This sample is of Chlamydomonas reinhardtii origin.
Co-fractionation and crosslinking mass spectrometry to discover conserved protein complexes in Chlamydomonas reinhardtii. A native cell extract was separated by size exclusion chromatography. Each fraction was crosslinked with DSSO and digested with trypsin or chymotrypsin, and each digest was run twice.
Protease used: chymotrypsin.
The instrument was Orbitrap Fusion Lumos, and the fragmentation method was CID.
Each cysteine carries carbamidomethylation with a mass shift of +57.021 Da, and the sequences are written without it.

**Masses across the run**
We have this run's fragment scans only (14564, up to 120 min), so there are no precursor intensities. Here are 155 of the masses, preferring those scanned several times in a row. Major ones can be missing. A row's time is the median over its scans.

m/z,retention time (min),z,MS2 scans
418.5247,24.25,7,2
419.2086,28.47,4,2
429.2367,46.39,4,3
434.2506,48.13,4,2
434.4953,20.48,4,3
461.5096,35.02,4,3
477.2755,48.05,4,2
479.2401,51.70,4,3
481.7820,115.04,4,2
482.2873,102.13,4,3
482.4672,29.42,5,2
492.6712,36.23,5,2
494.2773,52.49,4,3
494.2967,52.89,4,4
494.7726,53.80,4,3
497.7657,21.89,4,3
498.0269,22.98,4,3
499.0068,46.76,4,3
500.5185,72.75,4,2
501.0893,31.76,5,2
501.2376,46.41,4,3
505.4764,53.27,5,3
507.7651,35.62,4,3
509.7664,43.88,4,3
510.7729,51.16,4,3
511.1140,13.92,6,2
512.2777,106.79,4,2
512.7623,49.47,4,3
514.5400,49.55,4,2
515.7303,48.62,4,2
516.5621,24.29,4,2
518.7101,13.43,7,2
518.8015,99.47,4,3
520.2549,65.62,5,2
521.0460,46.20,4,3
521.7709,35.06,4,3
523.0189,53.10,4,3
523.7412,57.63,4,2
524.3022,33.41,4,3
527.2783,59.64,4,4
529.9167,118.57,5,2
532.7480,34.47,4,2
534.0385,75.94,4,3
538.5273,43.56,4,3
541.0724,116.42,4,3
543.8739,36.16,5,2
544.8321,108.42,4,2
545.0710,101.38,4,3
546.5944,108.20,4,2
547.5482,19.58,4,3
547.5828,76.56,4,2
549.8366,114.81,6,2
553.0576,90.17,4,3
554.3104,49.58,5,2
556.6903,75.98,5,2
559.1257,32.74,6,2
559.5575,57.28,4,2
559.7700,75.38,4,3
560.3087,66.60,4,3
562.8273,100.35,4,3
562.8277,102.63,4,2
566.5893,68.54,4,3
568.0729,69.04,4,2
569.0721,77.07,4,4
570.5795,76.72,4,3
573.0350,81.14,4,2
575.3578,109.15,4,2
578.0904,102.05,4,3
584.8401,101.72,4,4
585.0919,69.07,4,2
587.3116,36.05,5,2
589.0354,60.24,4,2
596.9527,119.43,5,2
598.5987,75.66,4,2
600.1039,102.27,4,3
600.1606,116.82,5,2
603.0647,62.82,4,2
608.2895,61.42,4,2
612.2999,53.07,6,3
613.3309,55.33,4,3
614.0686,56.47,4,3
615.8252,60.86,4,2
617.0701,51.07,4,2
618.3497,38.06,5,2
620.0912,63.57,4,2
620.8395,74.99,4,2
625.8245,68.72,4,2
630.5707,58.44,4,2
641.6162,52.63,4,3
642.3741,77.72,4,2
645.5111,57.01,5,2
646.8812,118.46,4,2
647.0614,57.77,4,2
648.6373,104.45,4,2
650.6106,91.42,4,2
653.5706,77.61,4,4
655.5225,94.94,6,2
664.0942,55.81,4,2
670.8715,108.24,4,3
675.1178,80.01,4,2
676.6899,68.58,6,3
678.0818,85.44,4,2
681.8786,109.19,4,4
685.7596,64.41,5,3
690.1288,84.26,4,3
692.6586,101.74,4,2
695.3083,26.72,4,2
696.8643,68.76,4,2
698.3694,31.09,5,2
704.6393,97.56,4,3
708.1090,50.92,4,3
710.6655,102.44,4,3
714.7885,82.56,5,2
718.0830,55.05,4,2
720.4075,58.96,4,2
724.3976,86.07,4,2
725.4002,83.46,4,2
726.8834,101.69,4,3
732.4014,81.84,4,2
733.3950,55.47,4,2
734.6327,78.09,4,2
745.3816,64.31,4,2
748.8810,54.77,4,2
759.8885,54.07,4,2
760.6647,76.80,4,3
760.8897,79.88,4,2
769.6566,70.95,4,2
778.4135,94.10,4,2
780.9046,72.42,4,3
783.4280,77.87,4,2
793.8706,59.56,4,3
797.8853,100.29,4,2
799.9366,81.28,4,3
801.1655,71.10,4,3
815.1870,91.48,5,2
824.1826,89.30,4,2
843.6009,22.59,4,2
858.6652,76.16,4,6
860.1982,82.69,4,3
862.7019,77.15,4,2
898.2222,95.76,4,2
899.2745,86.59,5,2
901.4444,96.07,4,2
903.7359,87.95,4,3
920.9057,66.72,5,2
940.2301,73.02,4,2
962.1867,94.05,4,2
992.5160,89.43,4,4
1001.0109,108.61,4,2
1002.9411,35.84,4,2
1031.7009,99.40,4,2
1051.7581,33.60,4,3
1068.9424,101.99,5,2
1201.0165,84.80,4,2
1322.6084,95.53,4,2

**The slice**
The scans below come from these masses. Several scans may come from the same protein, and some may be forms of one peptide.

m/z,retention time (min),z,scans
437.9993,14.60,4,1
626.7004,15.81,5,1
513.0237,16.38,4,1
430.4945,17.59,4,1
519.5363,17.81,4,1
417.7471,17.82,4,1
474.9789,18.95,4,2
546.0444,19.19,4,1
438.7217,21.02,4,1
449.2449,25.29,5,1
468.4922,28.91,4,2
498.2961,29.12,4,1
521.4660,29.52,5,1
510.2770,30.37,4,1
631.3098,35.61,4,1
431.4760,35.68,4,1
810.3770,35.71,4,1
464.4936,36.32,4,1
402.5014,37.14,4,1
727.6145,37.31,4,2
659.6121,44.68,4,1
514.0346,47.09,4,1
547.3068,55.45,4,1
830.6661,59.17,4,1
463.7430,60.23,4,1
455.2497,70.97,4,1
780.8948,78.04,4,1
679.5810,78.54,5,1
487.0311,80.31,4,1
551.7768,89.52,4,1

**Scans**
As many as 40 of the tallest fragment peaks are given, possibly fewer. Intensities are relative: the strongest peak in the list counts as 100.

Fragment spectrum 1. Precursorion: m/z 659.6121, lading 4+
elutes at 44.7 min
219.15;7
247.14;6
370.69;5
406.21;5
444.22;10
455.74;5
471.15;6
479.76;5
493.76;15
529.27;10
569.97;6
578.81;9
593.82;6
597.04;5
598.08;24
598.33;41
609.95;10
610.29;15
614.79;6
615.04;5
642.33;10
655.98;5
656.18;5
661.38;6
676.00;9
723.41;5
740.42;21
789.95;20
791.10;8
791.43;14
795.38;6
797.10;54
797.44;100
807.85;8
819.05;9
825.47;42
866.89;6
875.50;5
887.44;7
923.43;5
Fragment ions:
723.41  y6
661.38  y12 2+
740.42  y14 2+
789.95  y15 2+
825.47  y16 2+
797.10  y22 3+
598.08  y22 4+
247.14  b2
887.44  b7
444.22  b7 2+
493.76  b8 2+
529.27  b9 2+
578.81  b10 2+
219.15  a2
598.33  y22 4+ isotope
797.44  y22 3+ isotope
Suggested sequence: VFPKYDHVAVGTGTVVNKTAIKQY (very likely)

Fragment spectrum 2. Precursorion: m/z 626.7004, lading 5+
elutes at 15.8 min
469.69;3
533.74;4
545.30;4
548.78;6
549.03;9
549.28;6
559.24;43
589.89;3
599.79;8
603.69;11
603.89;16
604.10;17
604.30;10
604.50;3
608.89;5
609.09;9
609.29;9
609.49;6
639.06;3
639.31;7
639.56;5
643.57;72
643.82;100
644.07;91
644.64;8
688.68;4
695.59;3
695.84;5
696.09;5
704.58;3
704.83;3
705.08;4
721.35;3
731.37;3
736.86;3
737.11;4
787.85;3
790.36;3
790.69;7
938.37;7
Fragment ions:
938.37  y8
469.69  y8 2+
533.74  y9 2+
787.85  y14 2+
644.64  y18 3+
603.69  y28 5+
559.24  b5
599.79  b11 2+
688.68  b20 3+
731.37  b21 3+
603.89  y28 5+ isotope
604.10  y28 5+ 2nd isotope
604.30  y28 5+ 3rd isotope
Suggested sequence: DAKEDARLSPDAASKAGKHDKPSKCDTCA (toss-up)

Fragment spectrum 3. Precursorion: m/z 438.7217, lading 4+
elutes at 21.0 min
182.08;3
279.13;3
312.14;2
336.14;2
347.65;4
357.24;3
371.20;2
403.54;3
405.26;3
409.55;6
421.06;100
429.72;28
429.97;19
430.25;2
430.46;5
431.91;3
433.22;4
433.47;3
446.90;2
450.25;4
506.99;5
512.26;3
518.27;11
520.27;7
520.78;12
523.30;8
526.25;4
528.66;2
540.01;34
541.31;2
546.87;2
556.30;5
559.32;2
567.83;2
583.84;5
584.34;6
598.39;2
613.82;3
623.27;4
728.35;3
Fragment ions:
182.08  y1
526.25  y4
520.78  b9 2+
556.30  b10 2+
371.20  b10 3+
613.82  b11 2+
409.55  b11 3+
623.27  y5-H2O
312.14  y5-H2O 2+
347.65  y6-H2O 2+
Suggested sequence: NRNIRLTGDADSEKY (very likely)

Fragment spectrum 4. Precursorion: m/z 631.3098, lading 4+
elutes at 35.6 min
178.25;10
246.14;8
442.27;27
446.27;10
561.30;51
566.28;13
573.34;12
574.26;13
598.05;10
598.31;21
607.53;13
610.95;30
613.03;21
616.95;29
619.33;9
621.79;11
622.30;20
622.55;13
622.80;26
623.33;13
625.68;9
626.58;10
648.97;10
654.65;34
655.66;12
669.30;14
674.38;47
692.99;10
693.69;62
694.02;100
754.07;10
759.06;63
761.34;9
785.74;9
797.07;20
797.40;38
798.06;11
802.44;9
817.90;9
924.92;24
Fragment ions:
446.27  y4
561.30  y5
674.38  y6
802.44  y7
574.26  b16 3+
924.92  b17 2+
616.95  b17 3+
654.65  b18 3+
692.99  b19 3+
Suggested sequence: TTKEDAATACDKLNNSQIDGRTI (toss-up)

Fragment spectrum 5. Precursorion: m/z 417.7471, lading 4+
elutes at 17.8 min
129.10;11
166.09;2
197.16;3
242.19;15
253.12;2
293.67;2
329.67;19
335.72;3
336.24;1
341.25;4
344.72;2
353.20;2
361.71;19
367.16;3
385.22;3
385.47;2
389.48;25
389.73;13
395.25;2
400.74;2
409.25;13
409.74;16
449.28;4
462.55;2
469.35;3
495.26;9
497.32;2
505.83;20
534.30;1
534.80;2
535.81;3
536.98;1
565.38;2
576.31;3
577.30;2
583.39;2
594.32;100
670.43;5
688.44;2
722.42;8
Fragment ions:
336.24  y5 2+
505.83  y8 2+
329.67  b5 2+
577.30  b9 2+
497.32  y8-NH3 2+
Suggested sequence: RTERDPIERVKRL (likely)

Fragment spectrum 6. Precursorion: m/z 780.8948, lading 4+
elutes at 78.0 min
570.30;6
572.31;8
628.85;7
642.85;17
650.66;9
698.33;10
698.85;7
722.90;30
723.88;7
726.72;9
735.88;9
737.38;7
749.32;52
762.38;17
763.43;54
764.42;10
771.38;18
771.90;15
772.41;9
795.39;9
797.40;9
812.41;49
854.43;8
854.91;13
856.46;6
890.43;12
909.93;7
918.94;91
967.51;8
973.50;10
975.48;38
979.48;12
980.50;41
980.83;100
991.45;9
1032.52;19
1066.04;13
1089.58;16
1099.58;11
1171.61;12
Fragment ions:
797.40  y15 2+
854.91  y16 2+
890.43  y17 2+
918.94  y18 2+
975.48  y19 2+
650.66  y19 3+
1171.61  b11
642.85  b12 2+
856.46  b25 3+
980.50  b29 3+
909.93  y18-H2O 2+
980.83  b29 3+ isotope
Suggested sequence: GKPATLEVDM(ox)IIGADGANSRIAKEIDAGEY (toss-up)

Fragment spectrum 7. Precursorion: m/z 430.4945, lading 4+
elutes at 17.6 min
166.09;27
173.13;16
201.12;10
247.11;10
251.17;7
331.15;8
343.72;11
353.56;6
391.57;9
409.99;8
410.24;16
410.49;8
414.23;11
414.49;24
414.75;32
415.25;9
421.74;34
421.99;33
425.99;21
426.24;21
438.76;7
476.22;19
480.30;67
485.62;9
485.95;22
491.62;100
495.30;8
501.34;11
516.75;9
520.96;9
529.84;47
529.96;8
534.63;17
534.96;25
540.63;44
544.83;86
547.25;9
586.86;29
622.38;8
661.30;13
Fragment ions:
501.34  y5
251.17  y5 2+
480.30  y9 2+
529.84  y10 2+
353.56  y10 3+
586.86  y11 2+
391.57  y11 3+
622.38  y12 2+
415.25  y12 3+
491.62  y14 3+
540.63  y15 3+
247.11  b2
476.22  b4
547.25  b5
661.30  b6
529.96  b15 3+
414.49  precursor-CH4SO 4+
425.99  precursor-H2O 4+
426.24  precursor-NH3 4+
414.75  precursor-CH4SO 4+ isotope
Suggested sequence: VM(ox)TQANVSRSKAVKAL (near certain)

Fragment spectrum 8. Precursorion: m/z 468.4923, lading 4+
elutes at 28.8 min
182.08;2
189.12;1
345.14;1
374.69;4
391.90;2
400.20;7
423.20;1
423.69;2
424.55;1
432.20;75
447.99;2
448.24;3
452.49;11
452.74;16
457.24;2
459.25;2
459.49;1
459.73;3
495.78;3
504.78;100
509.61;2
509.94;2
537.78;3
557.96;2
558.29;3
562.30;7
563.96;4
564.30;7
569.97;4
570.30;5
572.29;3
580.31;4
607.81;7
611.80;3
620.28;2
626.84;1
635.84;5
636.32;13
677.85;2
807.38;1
Fragment ions:
182.08  y1
345.14  y2
620.28  y4
374.69  y5 2+
432.20  y6 2+
504.78  b8 2+
562.30  b9 2+
509.61  b12 3+
563.96  b13 3+
400.20  y6-CH4SO 2+
423.20  y6-H2O 2+
423.69  y6-NH3 2+
495.78  b8-H2O 2+
452.49  precursor-CH4SO 4+
452.74  precursor-CH4SO 4+ isotope
509.94  b12 3+ isotope
564.30  b13 3+ isotope
Suggested sequence: QERIRIPDDKM(ox)KYY (very likely)

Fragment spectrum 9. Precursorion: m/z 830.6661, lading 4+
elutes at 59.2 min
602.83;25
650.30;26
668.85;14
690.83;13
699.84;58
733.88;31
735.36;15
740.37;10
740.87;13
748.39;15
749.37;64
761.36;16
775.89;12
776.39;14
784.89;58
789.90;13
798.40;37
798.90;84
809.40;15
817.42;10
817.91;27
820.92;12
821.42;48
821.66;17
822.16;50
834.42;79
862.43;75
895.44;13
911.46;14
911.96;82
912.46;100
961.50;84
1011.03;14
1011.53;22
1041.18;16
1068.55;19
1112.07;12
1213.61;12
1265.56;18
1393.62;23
Fragment ions:
602.83  y11 2+
733.88  y13 2+
798.40  y14 2+
862.43  y16 2+
911.96  y17 2+
961.50  y18 2+
1011.03  y19 2+
1068.55  y20 2+
1112.07  y21 2+
1041.18  y30 3+
895.44  b9
650.30  b13 2+
699.84  b14 2+
749.37  b15 2+
798.90  b16 2+
834.42  b17 2+
817.91  y15-H2O 2+
690.83  b14-H2O 2+
740.37  b15-H2O 2+
789.90  b16-H2O 2+
740.87  b15-H2O 2+ isotope
912.46  y17 2+ isotope
1011.53  y19 2+ isotope
Suggested sequence: VVTAAHCGVTTSDVVVAGEFDQGSSSEKIQKL (very likely)

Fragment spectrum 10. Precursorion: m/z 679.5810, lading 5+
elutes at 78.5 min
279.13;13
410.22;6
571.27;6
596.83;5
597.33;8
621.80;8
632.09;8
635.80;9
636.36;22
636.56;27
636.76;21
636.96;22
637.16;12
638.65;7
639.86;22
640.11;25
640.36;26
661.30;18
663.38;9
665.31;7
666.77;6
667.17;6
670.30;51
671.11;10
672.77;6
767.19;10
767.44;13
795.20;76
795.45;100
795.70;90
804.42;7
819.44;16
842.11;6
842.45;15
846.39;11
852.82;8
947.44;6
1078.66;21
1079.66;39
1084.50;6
Fragment ions:
819.44  y8
410.22  y8 2+
636.36  y32 5+
795.45  b16-H2O 2+
636.56  y32 5+ isotope
636.76  y32 5+ 2nd isotope
636.96  y32 5+ 3rd isotope
Suggested sequence: NTPADVIGVRGSDVIIVGRGVIKAADPAAAAKQY isolated at M+1 (toss-up)

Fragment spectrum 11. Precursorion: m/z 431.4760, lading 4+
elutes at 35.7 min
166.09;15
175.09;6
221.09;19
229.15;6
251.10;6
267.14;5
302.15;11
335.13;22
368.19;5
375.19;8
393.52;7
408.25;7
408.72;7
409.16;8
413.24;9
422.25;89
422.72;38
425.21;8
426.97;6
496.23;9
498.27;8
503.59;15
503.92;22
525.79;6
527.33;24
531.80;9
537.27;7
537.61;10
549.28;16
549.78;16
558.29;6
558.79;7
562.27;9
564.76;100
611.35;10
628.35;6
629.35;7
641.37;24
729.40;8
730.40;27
Fragment ions: no assignments
Suggested sequence: unknown

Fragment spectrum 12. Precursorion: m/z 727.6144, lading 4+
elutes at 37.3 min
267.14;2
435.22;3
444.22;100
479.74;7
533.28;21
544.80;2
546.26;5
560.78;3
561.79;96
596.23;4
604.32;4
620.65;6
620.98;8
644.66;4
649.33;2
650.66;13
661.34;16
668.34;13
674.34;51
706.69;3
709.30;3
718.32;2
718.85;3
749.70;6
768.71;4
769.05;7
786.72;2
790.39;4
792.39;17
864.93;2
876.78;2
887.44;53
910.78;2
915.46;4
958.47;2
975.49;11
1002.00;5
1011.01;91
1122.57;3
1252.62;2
Fragment ions:
533.28  y4
267.14  y4 2+
604.32  y5
661.34  y6
790.39  y7
887.44  y8
444.22  y8 2+
958.47  y9
479.74  y9 2+
975.49  b21 2+
650.66  b21 3+
1011.01  b22 2+
674.34  b22 3+
706.69  b23 3+
749.70  b24 3+
768.71  b25 3+
792.39  b26 3+
876.78  b28 3+
435.22  y8-H2O 2+
1002.00  b22-H2O 2+
769.05  b25 3+ isotope
Suggested sequence: EVEAGPDGRSKAVNVTGPGGAAPEGAPRNF (very likely)

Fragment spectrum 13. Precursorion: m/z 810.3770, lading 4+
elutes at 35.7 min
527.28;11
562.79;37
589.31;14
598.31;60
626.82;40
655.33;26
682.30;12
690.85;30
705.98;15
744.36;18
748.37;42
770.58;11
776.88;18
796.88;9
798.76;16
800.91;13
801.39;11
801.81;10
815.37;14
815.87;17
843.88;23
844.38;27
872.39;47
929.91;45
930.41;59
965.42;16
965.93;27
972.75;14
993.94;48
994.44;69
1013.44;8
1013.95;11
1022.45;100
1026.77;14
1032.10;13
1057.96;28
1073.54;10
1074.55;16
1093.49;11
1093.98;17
Fragment ions:
815.37  y16 2+
843.88  y17 2+
872.39  y18 2+
929.91  y19 2+
965.42  y20 2+
993.94  y21 2+
1022.45  y22 2+
1057.96  y23 2+
1093.49  y24 2+
527.28  b13 2+
562.79  b14 2+
598.31  b15 2+
626.82  b16 2+
655.33  b17 2+
690.85  b18 2+
748.37  b19 2+
776.88  b20 2+
1013.44  y22-H2O 2+
589.31  b15-H2O 2+
796.88  b21-NH3 2+
815.87  y16 2+ isotope
844.38  y17 2+ isotope
930.41  y19 2+ isotope
965.93  y20 2+ isotope
994.44  y21 2+ isotope
1013.95  y22-H2O 2+ isotope
1093.98  y24 2+ isotope
Suggested sequence: GALVDRAGGGGAAAAGGADGGGDDAGGGAATNPERRW (very likely)

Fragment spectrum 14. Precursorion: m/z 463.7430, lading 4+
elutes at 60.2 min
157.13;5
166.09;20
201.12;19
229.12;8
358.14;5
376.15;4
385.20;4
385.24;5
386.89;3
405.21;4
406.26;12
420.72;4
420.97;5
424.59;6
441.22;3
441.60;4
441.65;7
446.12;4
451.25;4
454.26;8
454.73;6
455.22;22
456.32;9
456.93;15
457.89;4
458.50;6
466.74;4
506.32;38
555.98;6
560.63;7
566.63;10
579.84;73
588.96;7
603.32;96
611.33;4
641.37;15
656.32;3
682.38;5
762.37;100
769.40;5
Fragment ions:
166.09  y1
566.63  y15 3+
Suggested sequence: GPTVREGEHVFGVAHIF (toss-up)

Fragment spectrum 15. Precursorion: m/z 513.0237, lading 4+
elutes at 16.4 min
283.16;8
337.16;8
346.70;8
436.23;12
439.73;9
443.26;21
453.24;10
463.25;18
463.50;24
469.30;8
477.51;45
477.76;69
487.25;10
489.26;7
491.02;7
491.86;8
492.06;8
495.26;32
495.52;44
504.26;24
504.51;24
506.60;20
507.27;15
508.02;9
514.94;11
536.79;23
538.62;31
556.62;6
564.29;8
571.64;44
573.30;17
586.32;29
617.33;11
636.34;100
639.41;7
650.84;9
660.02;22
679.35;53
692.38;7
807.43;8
Fragment ions:
283.16  y4 2+
487.25  y8 2+
536.79  y9 2+
586.32  y10 2+
650.84  y11 2+
679.35  y12 2+
453.24  y12 3+
514.94  y14 3+
807.43  y15 2+
538.62  y15 3+
571.64  y16 3+
617.33  y17 3+
463.25  y17 4+
636.34  y18 3+
477.51  y18 4+
660.02  y19 3+
495.26  y19 4+
337.16  b4
436.23  b5
507.27  b6
564.29  b7
692.38  b8
346.70  b8 2+
439.73  b10 2+
489.26  b11 2+
463.50  y17 4+ isotope
477.76  y18 4+ isotope
495.52  y19 4+ isotope
Suggested sequence: AAGHVAGKGEVVAHAERRYA (near certain)

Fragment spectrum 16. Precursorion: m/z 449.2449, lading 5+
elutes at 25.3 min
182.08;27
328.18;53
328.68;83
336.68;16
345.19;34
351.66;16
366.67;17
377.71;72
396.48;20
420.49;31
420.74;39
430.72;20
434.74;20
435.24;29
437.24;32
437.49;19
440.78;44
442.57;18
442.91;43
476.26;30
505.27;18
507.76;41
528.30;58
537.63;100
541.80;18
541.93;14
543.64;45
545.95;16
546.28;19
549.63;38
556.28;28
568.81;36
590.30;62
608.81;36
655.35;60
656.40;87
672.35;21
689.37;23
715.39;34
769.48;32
Fragment ions: no assignments
Suggested sequence: unknown

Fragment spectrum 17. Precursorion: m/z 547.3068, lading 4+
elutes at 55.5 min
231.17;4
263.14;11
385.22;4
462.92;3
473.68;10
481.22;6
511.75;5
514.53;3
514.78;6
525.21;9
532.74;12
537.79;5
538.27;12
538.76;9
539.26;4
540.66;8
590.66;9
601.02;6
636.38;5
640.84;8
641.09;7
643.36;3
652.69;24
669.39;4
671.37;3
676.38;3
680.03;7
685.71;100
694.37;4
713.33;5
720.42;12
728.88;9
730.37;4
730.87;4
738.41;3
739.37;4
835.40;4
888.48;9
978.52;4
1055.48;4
Fragment ions:
231.17  y2
643.36  b12 2+
462.92  b13 3+
590.66  b16 3+
978.52  b18 2+
652.69  b18 3+
685.71  b19 3+
669.39  y6-NH3
Suggested sequence: IQAGHHNTIVTITNIRGEVL (likely)

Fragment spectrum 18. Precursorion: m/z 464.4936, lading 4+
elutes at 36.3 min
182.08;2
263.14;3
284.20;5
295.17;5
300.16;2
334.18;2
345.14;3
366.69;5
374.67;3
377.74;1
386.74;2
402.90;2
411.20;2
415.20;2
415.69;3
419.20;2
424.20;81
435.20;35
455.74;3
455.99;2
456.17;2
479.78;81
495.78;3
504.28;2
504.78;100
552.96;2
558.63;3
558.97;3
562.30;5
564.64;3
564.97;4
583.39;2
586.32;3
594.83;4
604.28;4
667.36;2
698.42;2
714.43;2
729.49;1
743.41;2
Relative to scan 8, this peptide measures about 15.99 Da lighter. Recurring here: that scan's b8 2+, b9 2+, y1 and y2. Moved by the same mass, divided by the ion's charge: that scan's b12 3+ to 504.28, b13 3+ to 558.63, y4 to 604.28, y5 2+ to 366.69, y6 2+ to 424.20.
Fragment ions:
182.08  y1
345.14  y2
604.28  y4
366.69  y5 2+
424.20  y6 2+
504.78  b8 2+
562.30  b9 2+
504.28  b12 3+
558.63  b13 3+
415.20  y6-H2O 2+
415.69  y6-NH3 2+
495.78  b8-H2O 2+
558.97  b13 3+ isotope
Suggested sequence: QERIRIPDDKMKYY (very likely)

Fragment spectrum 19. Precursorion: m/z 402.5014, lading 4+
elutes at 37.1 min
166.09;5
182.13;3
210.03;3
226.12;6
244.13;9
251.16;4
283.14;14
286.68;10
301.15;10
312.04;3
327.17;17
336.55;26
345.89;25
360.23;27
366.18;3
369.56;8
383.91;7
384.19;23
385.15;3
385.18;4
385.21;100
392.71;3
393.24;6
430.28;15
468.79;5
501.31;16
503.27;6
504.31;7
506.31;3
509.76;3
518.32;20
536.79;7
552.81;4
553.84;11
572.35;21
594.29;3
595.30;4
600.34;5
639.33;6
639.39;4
Fragment ions:
430.28  y4
501.31  y5
251.16  y5 2+
572.35  y6
286.68  y6 2+
468.79  b8 2+
518.32  b9 2+
345.89  b9 3+
553.84  b10 2+
369.56  b10 3+
393.24  b11 3+
385.21  internal DVVA
Suggested sequence: RLARPKDVVAAARAL (very likely)

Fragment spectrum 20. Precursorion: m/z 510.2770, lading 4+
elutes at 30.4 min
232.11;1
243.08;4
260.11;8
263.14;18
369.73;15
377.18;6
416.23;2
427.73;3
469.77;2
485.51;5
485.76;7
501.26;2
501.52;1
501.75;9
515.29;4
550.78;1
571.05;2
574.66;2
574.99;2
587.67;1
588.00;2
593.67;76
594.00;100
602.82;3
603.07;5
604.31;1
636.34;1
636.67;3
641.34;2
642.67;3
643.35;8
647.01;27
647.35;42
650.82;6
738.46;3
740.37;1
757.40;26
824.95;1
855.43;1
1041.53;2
Fragment ions:
738.46  y6
369.73  y6 2+
469.77  y8 2+
574.66  y15 3+
593.67  y16 3+
647.01  y17 3+
485.51  y17 4+
260.11  b2
550.78  b10 2+
650.82  b12 2+
636.34  b17 3+
232.11  a2
485.76  y17 4+ isotope
574.99  y15 3+ isotope
594.00  y16 3+ isotope
647.35  y17 3+ isotope
Suggested sequence: VCGSQIRIGEAEPPRQKL (very likely)

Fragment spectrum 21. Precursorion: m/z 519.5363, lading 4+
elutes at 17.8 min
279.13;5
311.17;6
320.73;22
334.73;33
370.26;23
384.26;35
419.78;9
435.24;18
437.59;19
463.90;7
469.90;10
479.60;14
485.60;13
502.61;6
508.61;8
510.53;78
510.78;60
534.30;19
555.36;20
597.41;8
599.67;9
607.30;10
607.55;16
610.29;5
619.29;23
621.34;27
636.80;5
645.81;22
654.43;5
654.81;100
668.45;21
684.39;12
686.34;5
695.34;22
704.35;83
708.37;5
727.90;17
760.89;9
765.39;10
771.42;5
Fragment ions:
279.13  y2
435.24  y3
534.30  y4
621.34  y5
311.17  y5 2+
708.37  y6
765.39  y7
619.29  y11 2+
654.81  y12 2+
704.35  y13 2+
469.90  y13 3+
760.89  y14 2+
555.36  b6
668.45  b7
334.73  b7 2+
384.26  b8 2+
419.78  b9 2+
437.59  b13 3+
684.39  b14 2+
727.90  b15 2+
485.60  b15 3+
771.42  b16 2+
599.67  b18 3+
610.29  y11-H2O 2+
645.81  y12-H2O 2+
695.34  y13-H2O 2+
Suggested sequence: AGKKAVIVANKDDGSSVRPY (near certain)

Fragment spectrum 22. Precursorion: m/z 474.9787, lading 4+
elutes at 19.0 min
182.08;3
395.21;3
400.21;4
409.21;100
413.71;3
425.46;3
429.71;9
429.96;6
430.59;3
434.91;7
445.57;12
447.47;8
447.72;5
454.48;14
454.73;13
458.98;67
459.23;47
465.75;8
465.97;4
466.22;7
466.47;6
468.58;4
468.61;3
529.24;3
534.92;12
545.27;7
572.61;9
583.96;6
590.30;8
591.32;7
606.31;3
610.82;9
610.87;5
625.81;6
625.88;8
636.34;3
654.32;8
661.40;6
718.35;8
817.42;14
Fragment ions:
182.08  y1
590.30  y11 2+
625.81  y12 2+
654.32  y13 2+
583.96  y17 3+
534.92  b16 3+
572.61  b17 3+
458.98  precursor-CH4SO 4+
459.23  precursor-CH4SO 4+ isotope
Suggested sequence: M(ox)GKQEGATKGLGGSM(ox)HIY (very likely)

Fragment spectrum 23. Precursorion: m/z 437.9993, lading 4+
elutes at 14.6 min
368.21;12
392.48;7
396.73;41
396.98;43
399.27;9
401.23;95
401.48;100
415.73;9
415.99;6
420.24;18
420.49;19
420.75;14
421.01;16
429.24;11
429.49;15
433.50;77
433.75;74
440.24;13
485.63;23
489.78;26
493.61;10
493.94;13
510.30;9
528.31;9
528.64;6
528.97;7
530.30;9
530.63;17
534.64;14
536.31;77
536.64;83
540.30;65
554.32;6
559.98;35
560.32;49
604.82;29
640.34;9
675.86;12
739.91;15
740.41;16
Fragment ions:
440.24  y7 2+
489.78  y8 2+
540.30  y9 2+
604.82  y10 2+
640.34  y11 2+
675.86  y12 2+
739.91  y13 2+
493.61  y13 3+
536.31  y14 3+
559.98  y15 3+
420.24  y15 4+
399.27  b4
528.64  b15 3+
433.50  precursor-H2O 4+
433.75  precursor-NH3 4+
420.49  y15 4+ isotope
493.94  y13 3+ isotope
528.97  b15 3+ isotope
536.64  y14 3+ isotope
560.32  y15 3+ isotope
740.41  y13 2+ isotope
Suggested sequence: AAKKAAETVARKSRDF (near certain)

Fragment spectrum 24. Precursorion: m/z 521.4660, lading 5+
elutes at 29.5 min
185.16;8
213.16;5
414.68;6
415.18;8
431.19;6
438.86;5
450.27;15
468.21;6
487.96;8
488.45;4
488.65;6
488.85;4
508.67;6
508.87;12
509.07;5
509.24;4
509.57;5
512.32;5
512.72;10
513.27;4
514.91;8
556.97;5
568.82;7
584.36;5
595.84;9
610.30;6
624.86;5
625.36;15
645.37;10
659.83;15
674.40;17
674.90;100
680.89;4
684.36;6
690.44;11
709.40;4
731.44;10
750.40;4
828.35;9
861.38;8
Fragment ions:
595.84  y10 2+
645.37  y11 2+
680.89  y12 2+
709.40  y13 2+
556.97  y15 3+
468.21  b7 2+
415.18  b10 3+
438.86  b11 3+
508.67  precursor-CH4SO 5+
508.87  precursor-CH4SO 5+ isotope
509.07  precursor-CH4SO 5+ 2nd isotope
Suggested sequence: M(ox)SIRCRDNHGAVAEEALRRAKF (toss-up)

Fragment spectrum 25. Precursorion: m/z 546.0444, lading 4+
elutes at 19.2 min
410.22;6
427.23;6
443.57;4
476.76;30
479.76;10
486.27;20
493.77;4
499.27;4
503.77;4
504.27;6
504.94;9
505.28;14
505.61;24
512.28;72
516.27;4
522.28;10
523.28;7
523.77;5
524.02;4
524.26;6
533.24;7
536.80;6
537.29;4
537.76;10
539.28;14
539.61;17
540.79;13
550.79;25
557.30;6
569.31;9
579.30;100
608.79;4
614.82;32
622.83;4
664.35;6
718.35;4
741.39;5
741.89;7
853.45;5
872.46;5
Fragment ions:
493.77  y13 2+
522.28  y14 2+
550.79  y15 2+
579.30  y16 2+
614.82  y17 2+
410.22  y17 3+
664.35  y18 2+
499.27  y20 3+
853.45  b9
427.23  b9 2+
476.76  b10 2+
512.28  b11 2+
540.79  b12 2+
569.31  b13 2+
503.77  b11-NH3 2+
Suggested sequence: ASLRADAPAVAGGGGGGAAAGAGKKAA isolated at M+1 (very likely)

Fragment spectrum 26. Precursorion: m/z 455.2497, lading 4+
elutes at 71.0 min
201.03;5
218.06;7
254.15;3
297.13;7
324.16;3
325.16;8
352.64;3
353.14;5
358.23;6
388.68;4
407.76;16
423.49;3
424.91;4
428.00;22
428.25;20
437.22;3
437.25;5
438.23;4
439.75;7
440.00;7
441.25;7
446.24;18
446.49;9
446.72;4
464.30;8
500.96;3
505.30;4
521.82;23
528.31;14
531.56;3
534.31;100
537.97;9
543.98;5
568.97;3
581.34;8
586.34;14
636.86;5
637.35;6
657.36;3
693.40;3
Fragment ions:
358.23  y6 2+
407.76  y7 2+
464.30  y8 2+
521.82  y9 2+
586.34  y10 2+
636.86  y11 2+
424.91  y11 3+
693.40  y12 2+
505.30  y13 3+
534.31  y14 3+
218.06  b2
324.16  b6 2+
388.68  b7 2+
Suggested sequence: GCSKLTEDLVARVEKL (near certain)

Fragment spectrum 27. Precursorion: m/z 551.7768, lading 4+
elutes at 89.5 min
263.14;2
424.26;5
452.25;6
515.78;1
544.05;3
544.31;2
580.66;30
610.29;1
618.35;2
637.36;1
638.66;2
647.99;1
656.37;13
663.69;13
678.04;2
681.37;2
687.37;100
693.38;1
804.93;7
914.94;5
Fragment ions: no assignments
Suggested sequence: no peptide assigned

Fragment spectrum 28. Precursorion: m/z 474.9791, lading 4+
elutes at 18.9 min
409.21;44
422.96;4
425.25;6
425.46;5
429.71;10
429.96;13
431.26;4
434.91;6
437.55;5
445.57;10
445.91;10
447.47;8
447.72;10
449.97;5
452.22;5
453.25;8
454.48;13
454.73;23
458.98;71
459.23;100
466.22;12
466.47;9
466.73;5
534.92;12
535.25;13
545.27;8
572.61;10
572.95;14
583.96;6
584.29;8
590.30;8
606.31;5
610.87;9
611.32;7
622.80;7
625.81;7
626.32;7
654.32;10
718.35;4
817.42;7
Same precursor as scan 22 and at about the same time. Shared peaks include scan 22's b16 3+, b17 3+, y11 2+, y12 2+, y13 2+ and y17 3+.
Fragment ions:
590.30  y11 2+
625.81  y12 2+
654.32  y13 2+
583.96  y17 3+
534.92  b16 3+
572.61  b17 3+
458.98  precursor-CH4SO 4+
459.23  precursor-CH4SO 4+ isotope
535.25  b16 3+ isotope
572.95  b17 3+ isotope
584.29  y17 3+ isotope
626.32  y12 2+ isotope
Suggested sequence: M(ox)GKQEGATKGLGGSM(ox)HIY (very likely)

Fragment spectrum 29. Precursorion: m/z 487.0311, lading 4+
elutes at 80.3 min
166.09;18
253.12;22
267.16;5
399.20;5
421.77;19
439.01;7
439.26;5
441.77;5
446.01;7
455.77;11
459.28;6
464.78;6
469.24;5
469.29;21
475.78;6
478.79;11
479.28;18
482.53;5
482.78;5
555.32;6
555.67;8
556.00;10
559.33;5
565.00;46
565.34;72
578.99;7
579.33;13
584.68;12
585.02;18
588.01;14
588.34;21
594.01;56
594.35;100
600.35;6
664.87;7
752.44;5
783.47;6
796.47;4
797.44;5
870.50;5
Fragment ions:
166.09  y1
253.12  y2
482.78  y9 2+
578.99  y16 3+
797.44  b7
455.77  b8 2+
565.00  b16 3+
594.01  b17 3+
482.53  precursor-H2O 4+
565.34  b16 3+ isotope
579.33  y16 3+ isotope
594.35  b17 3+ isotope
Suggested sequence: PLTKDELIAKLKDAGVSF (very likely)

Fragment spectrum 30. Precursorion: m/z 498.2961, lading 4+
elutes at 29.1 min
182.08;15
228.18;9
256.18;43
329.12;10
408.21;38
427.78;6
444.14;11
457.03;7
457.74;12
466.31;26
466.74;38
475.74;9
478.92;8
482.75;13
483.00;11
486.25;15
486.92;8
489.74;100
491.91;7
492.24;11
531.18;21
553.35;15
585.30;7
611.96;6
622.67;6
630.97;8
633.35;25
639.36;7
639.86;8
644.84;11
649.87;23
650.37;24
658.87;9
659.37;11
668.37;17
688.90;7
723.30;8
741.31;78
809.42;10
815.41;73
Fragment ions:
639.36  y11 2+
688.90  y12 2+
639.86  y11 2+ isotope
Suggested sequence: TRNKLVTEEVAAKVRKF isolated at M+1 (toss-up)

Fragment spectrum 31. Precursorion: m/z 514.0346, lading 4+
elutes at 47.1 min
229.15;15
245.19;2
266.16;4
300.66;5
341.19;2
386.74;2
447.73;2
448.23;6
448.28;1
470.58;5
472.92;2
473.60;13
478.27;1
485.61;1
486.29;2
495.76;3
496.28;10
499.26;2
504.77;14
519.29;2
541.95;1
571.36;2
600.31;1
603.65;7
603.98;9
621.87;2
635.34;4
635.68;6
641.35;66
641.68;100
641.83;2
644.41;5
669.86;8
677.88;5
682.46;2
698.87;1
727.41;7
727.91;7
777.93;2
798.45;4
Fragment ions:
245.19  y2
644.41  y6
386.74  y7 2+
677.88  y12 2+
727.41  y13 2+
777.93  y14 2+
499.26  b4
600.31  b5
300.66  b5 2+
470.58  b12 3+
603.65  b16 3+
641.35  b17 3+
341.19  b6-H2O 2+
603.98  b16 3+ isotope
641.68  b17 3+ isotope
727.91  y13 2+ isotope
Suggested sequence: DRQVTVDRPDVQGRVSIL (very likely)

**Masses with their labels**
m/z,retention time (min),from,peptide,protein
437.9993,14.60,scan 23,AAKKAAETVARKSRDF,rps11
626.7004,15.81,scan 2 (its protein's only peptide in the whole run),DAKEDARLSPDAASKAGKHDKPSKCDTCA (uncertain),"Uncharacterized protein (A0A2K3CVL2), if the peptide is right (rests on one peptide)"
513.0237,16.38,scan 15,AAGHVAGKGEVVAHAERRYA,YbaK/aminoacyl-tRNA synthetase-associated domain-containing protein (A0A2K3D9I0)
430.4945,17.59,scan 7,VM(ox)TQANVSRSKAVKAL,NAC-A/B domain-containing protein (A0A2K3CWF7)
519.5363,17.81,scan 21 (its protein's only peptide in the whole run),AGKKAVIVANKDDGSSVRPY,60S ribosomal protein L27 (A8IQC1) (rests on one peptide)
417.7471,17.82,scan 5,RTERDPIERVKRL (uncertain),"Pyruvate dehydrogenase E1 component subunit alpha (A0A2K3DKC3), if the peptide is right"
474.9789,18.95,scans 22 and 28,M(ox)GKQEGATKGLGGSM(ox)HIY,Pyruvate dehydrogenase E1 component subunit alpha (A0A2K3DKC3)
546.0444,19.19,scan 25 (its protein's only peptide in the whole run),ASLRADAPAVAGGGGGGAAAGAGKKAA isolated at M+1,3-beta hydroxysteroid dehydrogenase/isomerase domain-containing protein (A8J664) (rests on one peptide)
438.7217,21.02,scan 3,NRNIRLTGDADSEKY,Fibrocystin-L (A0A2K3DKH4)
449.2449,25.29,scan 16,unknown,-
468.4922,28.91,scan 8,QERIRIPDDKM(ox)KYY,"Geranylgeranyl diphosphate reductase, chloroplastic (A8HNE8)"
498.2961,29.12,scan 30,TRNKLVTEEVAAKVRKF isolated at M+1 (uncertain),"Uridine 5'-monophosphate synthase (A0A2K3E7W9), if the peptide is right"
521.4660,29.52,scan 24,M(ox)SIRCRDNHGAVAEEALRRAKF (uncertain),"Uncharacterized protein (A8IZK3), if the peptide is right"
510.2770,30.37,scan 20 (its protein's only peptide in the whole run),VCGSQIRIGEAEPPRQKL,Pherophorin domain-containing protein (A0A2K3DMI5) (rests on one peptide)
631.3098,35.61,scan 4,TTKEDAATACDKLNNSQIDGRTI (uncertain),"Nab1, if the peptide is right"
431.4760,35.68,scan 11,unknown,-
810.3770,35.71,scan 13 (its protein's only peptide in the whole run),GALVDRAGGGGAAAAGGADGGGDDAGGGAATNPERRW,Uncharacterized protein (A0A2K3D9G6) (rests on one peptide)
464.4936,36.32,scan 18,QERIRIPDDKMKYY,"Geranylgeranyl diphosphate reductase, chloroplastic (A8HNE8)"
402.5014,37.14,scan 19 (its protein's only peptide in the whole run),RLARPKDVVAAARAL,Uncharacterized protein (A8IYU7) (rests on one peptide)
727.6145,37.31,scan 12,EVEAGPDGRSKAVNVTGPGGAAPEGAPRNF,Nab1
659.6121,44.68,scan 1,VFPKYDHVAVGTGTVVNKTAIKQY,"Geranylgeranyl diphosphate reductase, chloroplastic (A8HNE8)"
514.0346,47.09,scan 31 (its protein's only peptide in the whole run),DRQVTVDRPDVQGRVSIL,AAA+ ATPase domain-containing protein (A8IL08) (rests on one peptide)
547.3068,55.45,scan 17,IQAGHHNTIVTITNIRGEVL (uncertain),"rps11, if the peptide is right"
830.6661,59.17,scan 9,VVTAAHCGVTTSDVVVAGEFDQGSSSEKIQKL,"Chymotrypsinogen A (P00766) of Bos taurus, a contaminant"
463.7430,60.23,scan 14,GPTVREGEHVFGVAHIF (uncertain),"RPS14, if the peptide is right"
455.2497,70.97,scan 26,GCSKLTEDLVARVEKL,"Tryptophan--tRNA ligase, cytoplasmic (A8J5U1)"
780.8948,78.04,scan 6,GKPATLEVDM(ox)IIGADGANSRIAKEIDAGEY (uncertain),"Geranylgeranyl diphosphate reductase, chloroplastic (A8HNE8), if the peptide is right"
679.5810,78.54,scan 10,NTPADVIGVRGSDVIIVGRGVIKAADPAAAAKQY isolated at M+1 (uncertain),"Uridine 5'-monophosphate synthase (A0A2K3E7W9), if the peptide is right"
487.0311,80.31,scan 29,PLTKDELIAKLKDAGVSF,YbaK/aminoacyl-tRNA synthetase-associated domain-containing protein (A0A2K3D9I0)
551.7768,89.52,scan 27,unknown,-

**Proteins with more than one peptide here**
- Scans 1, 8 and 18: 2 peptides of Geranylgeranyl diphosphate reductase, chloroplastic (CHLRE_01g050950v5, A8HNE8). These scans cover residues 256-269 and 289-312 of its 504 residues. Scan 6 may belong here too.
- Scans 15 and 29: 2 peptides of YbaK/aminoacyl-tRNA synthetase-associated domain-containing protein (CHLRE_10g425950v5, A0A2K3D9I0). These scans cover residues 2-19 and 311-330 of its 330 residues.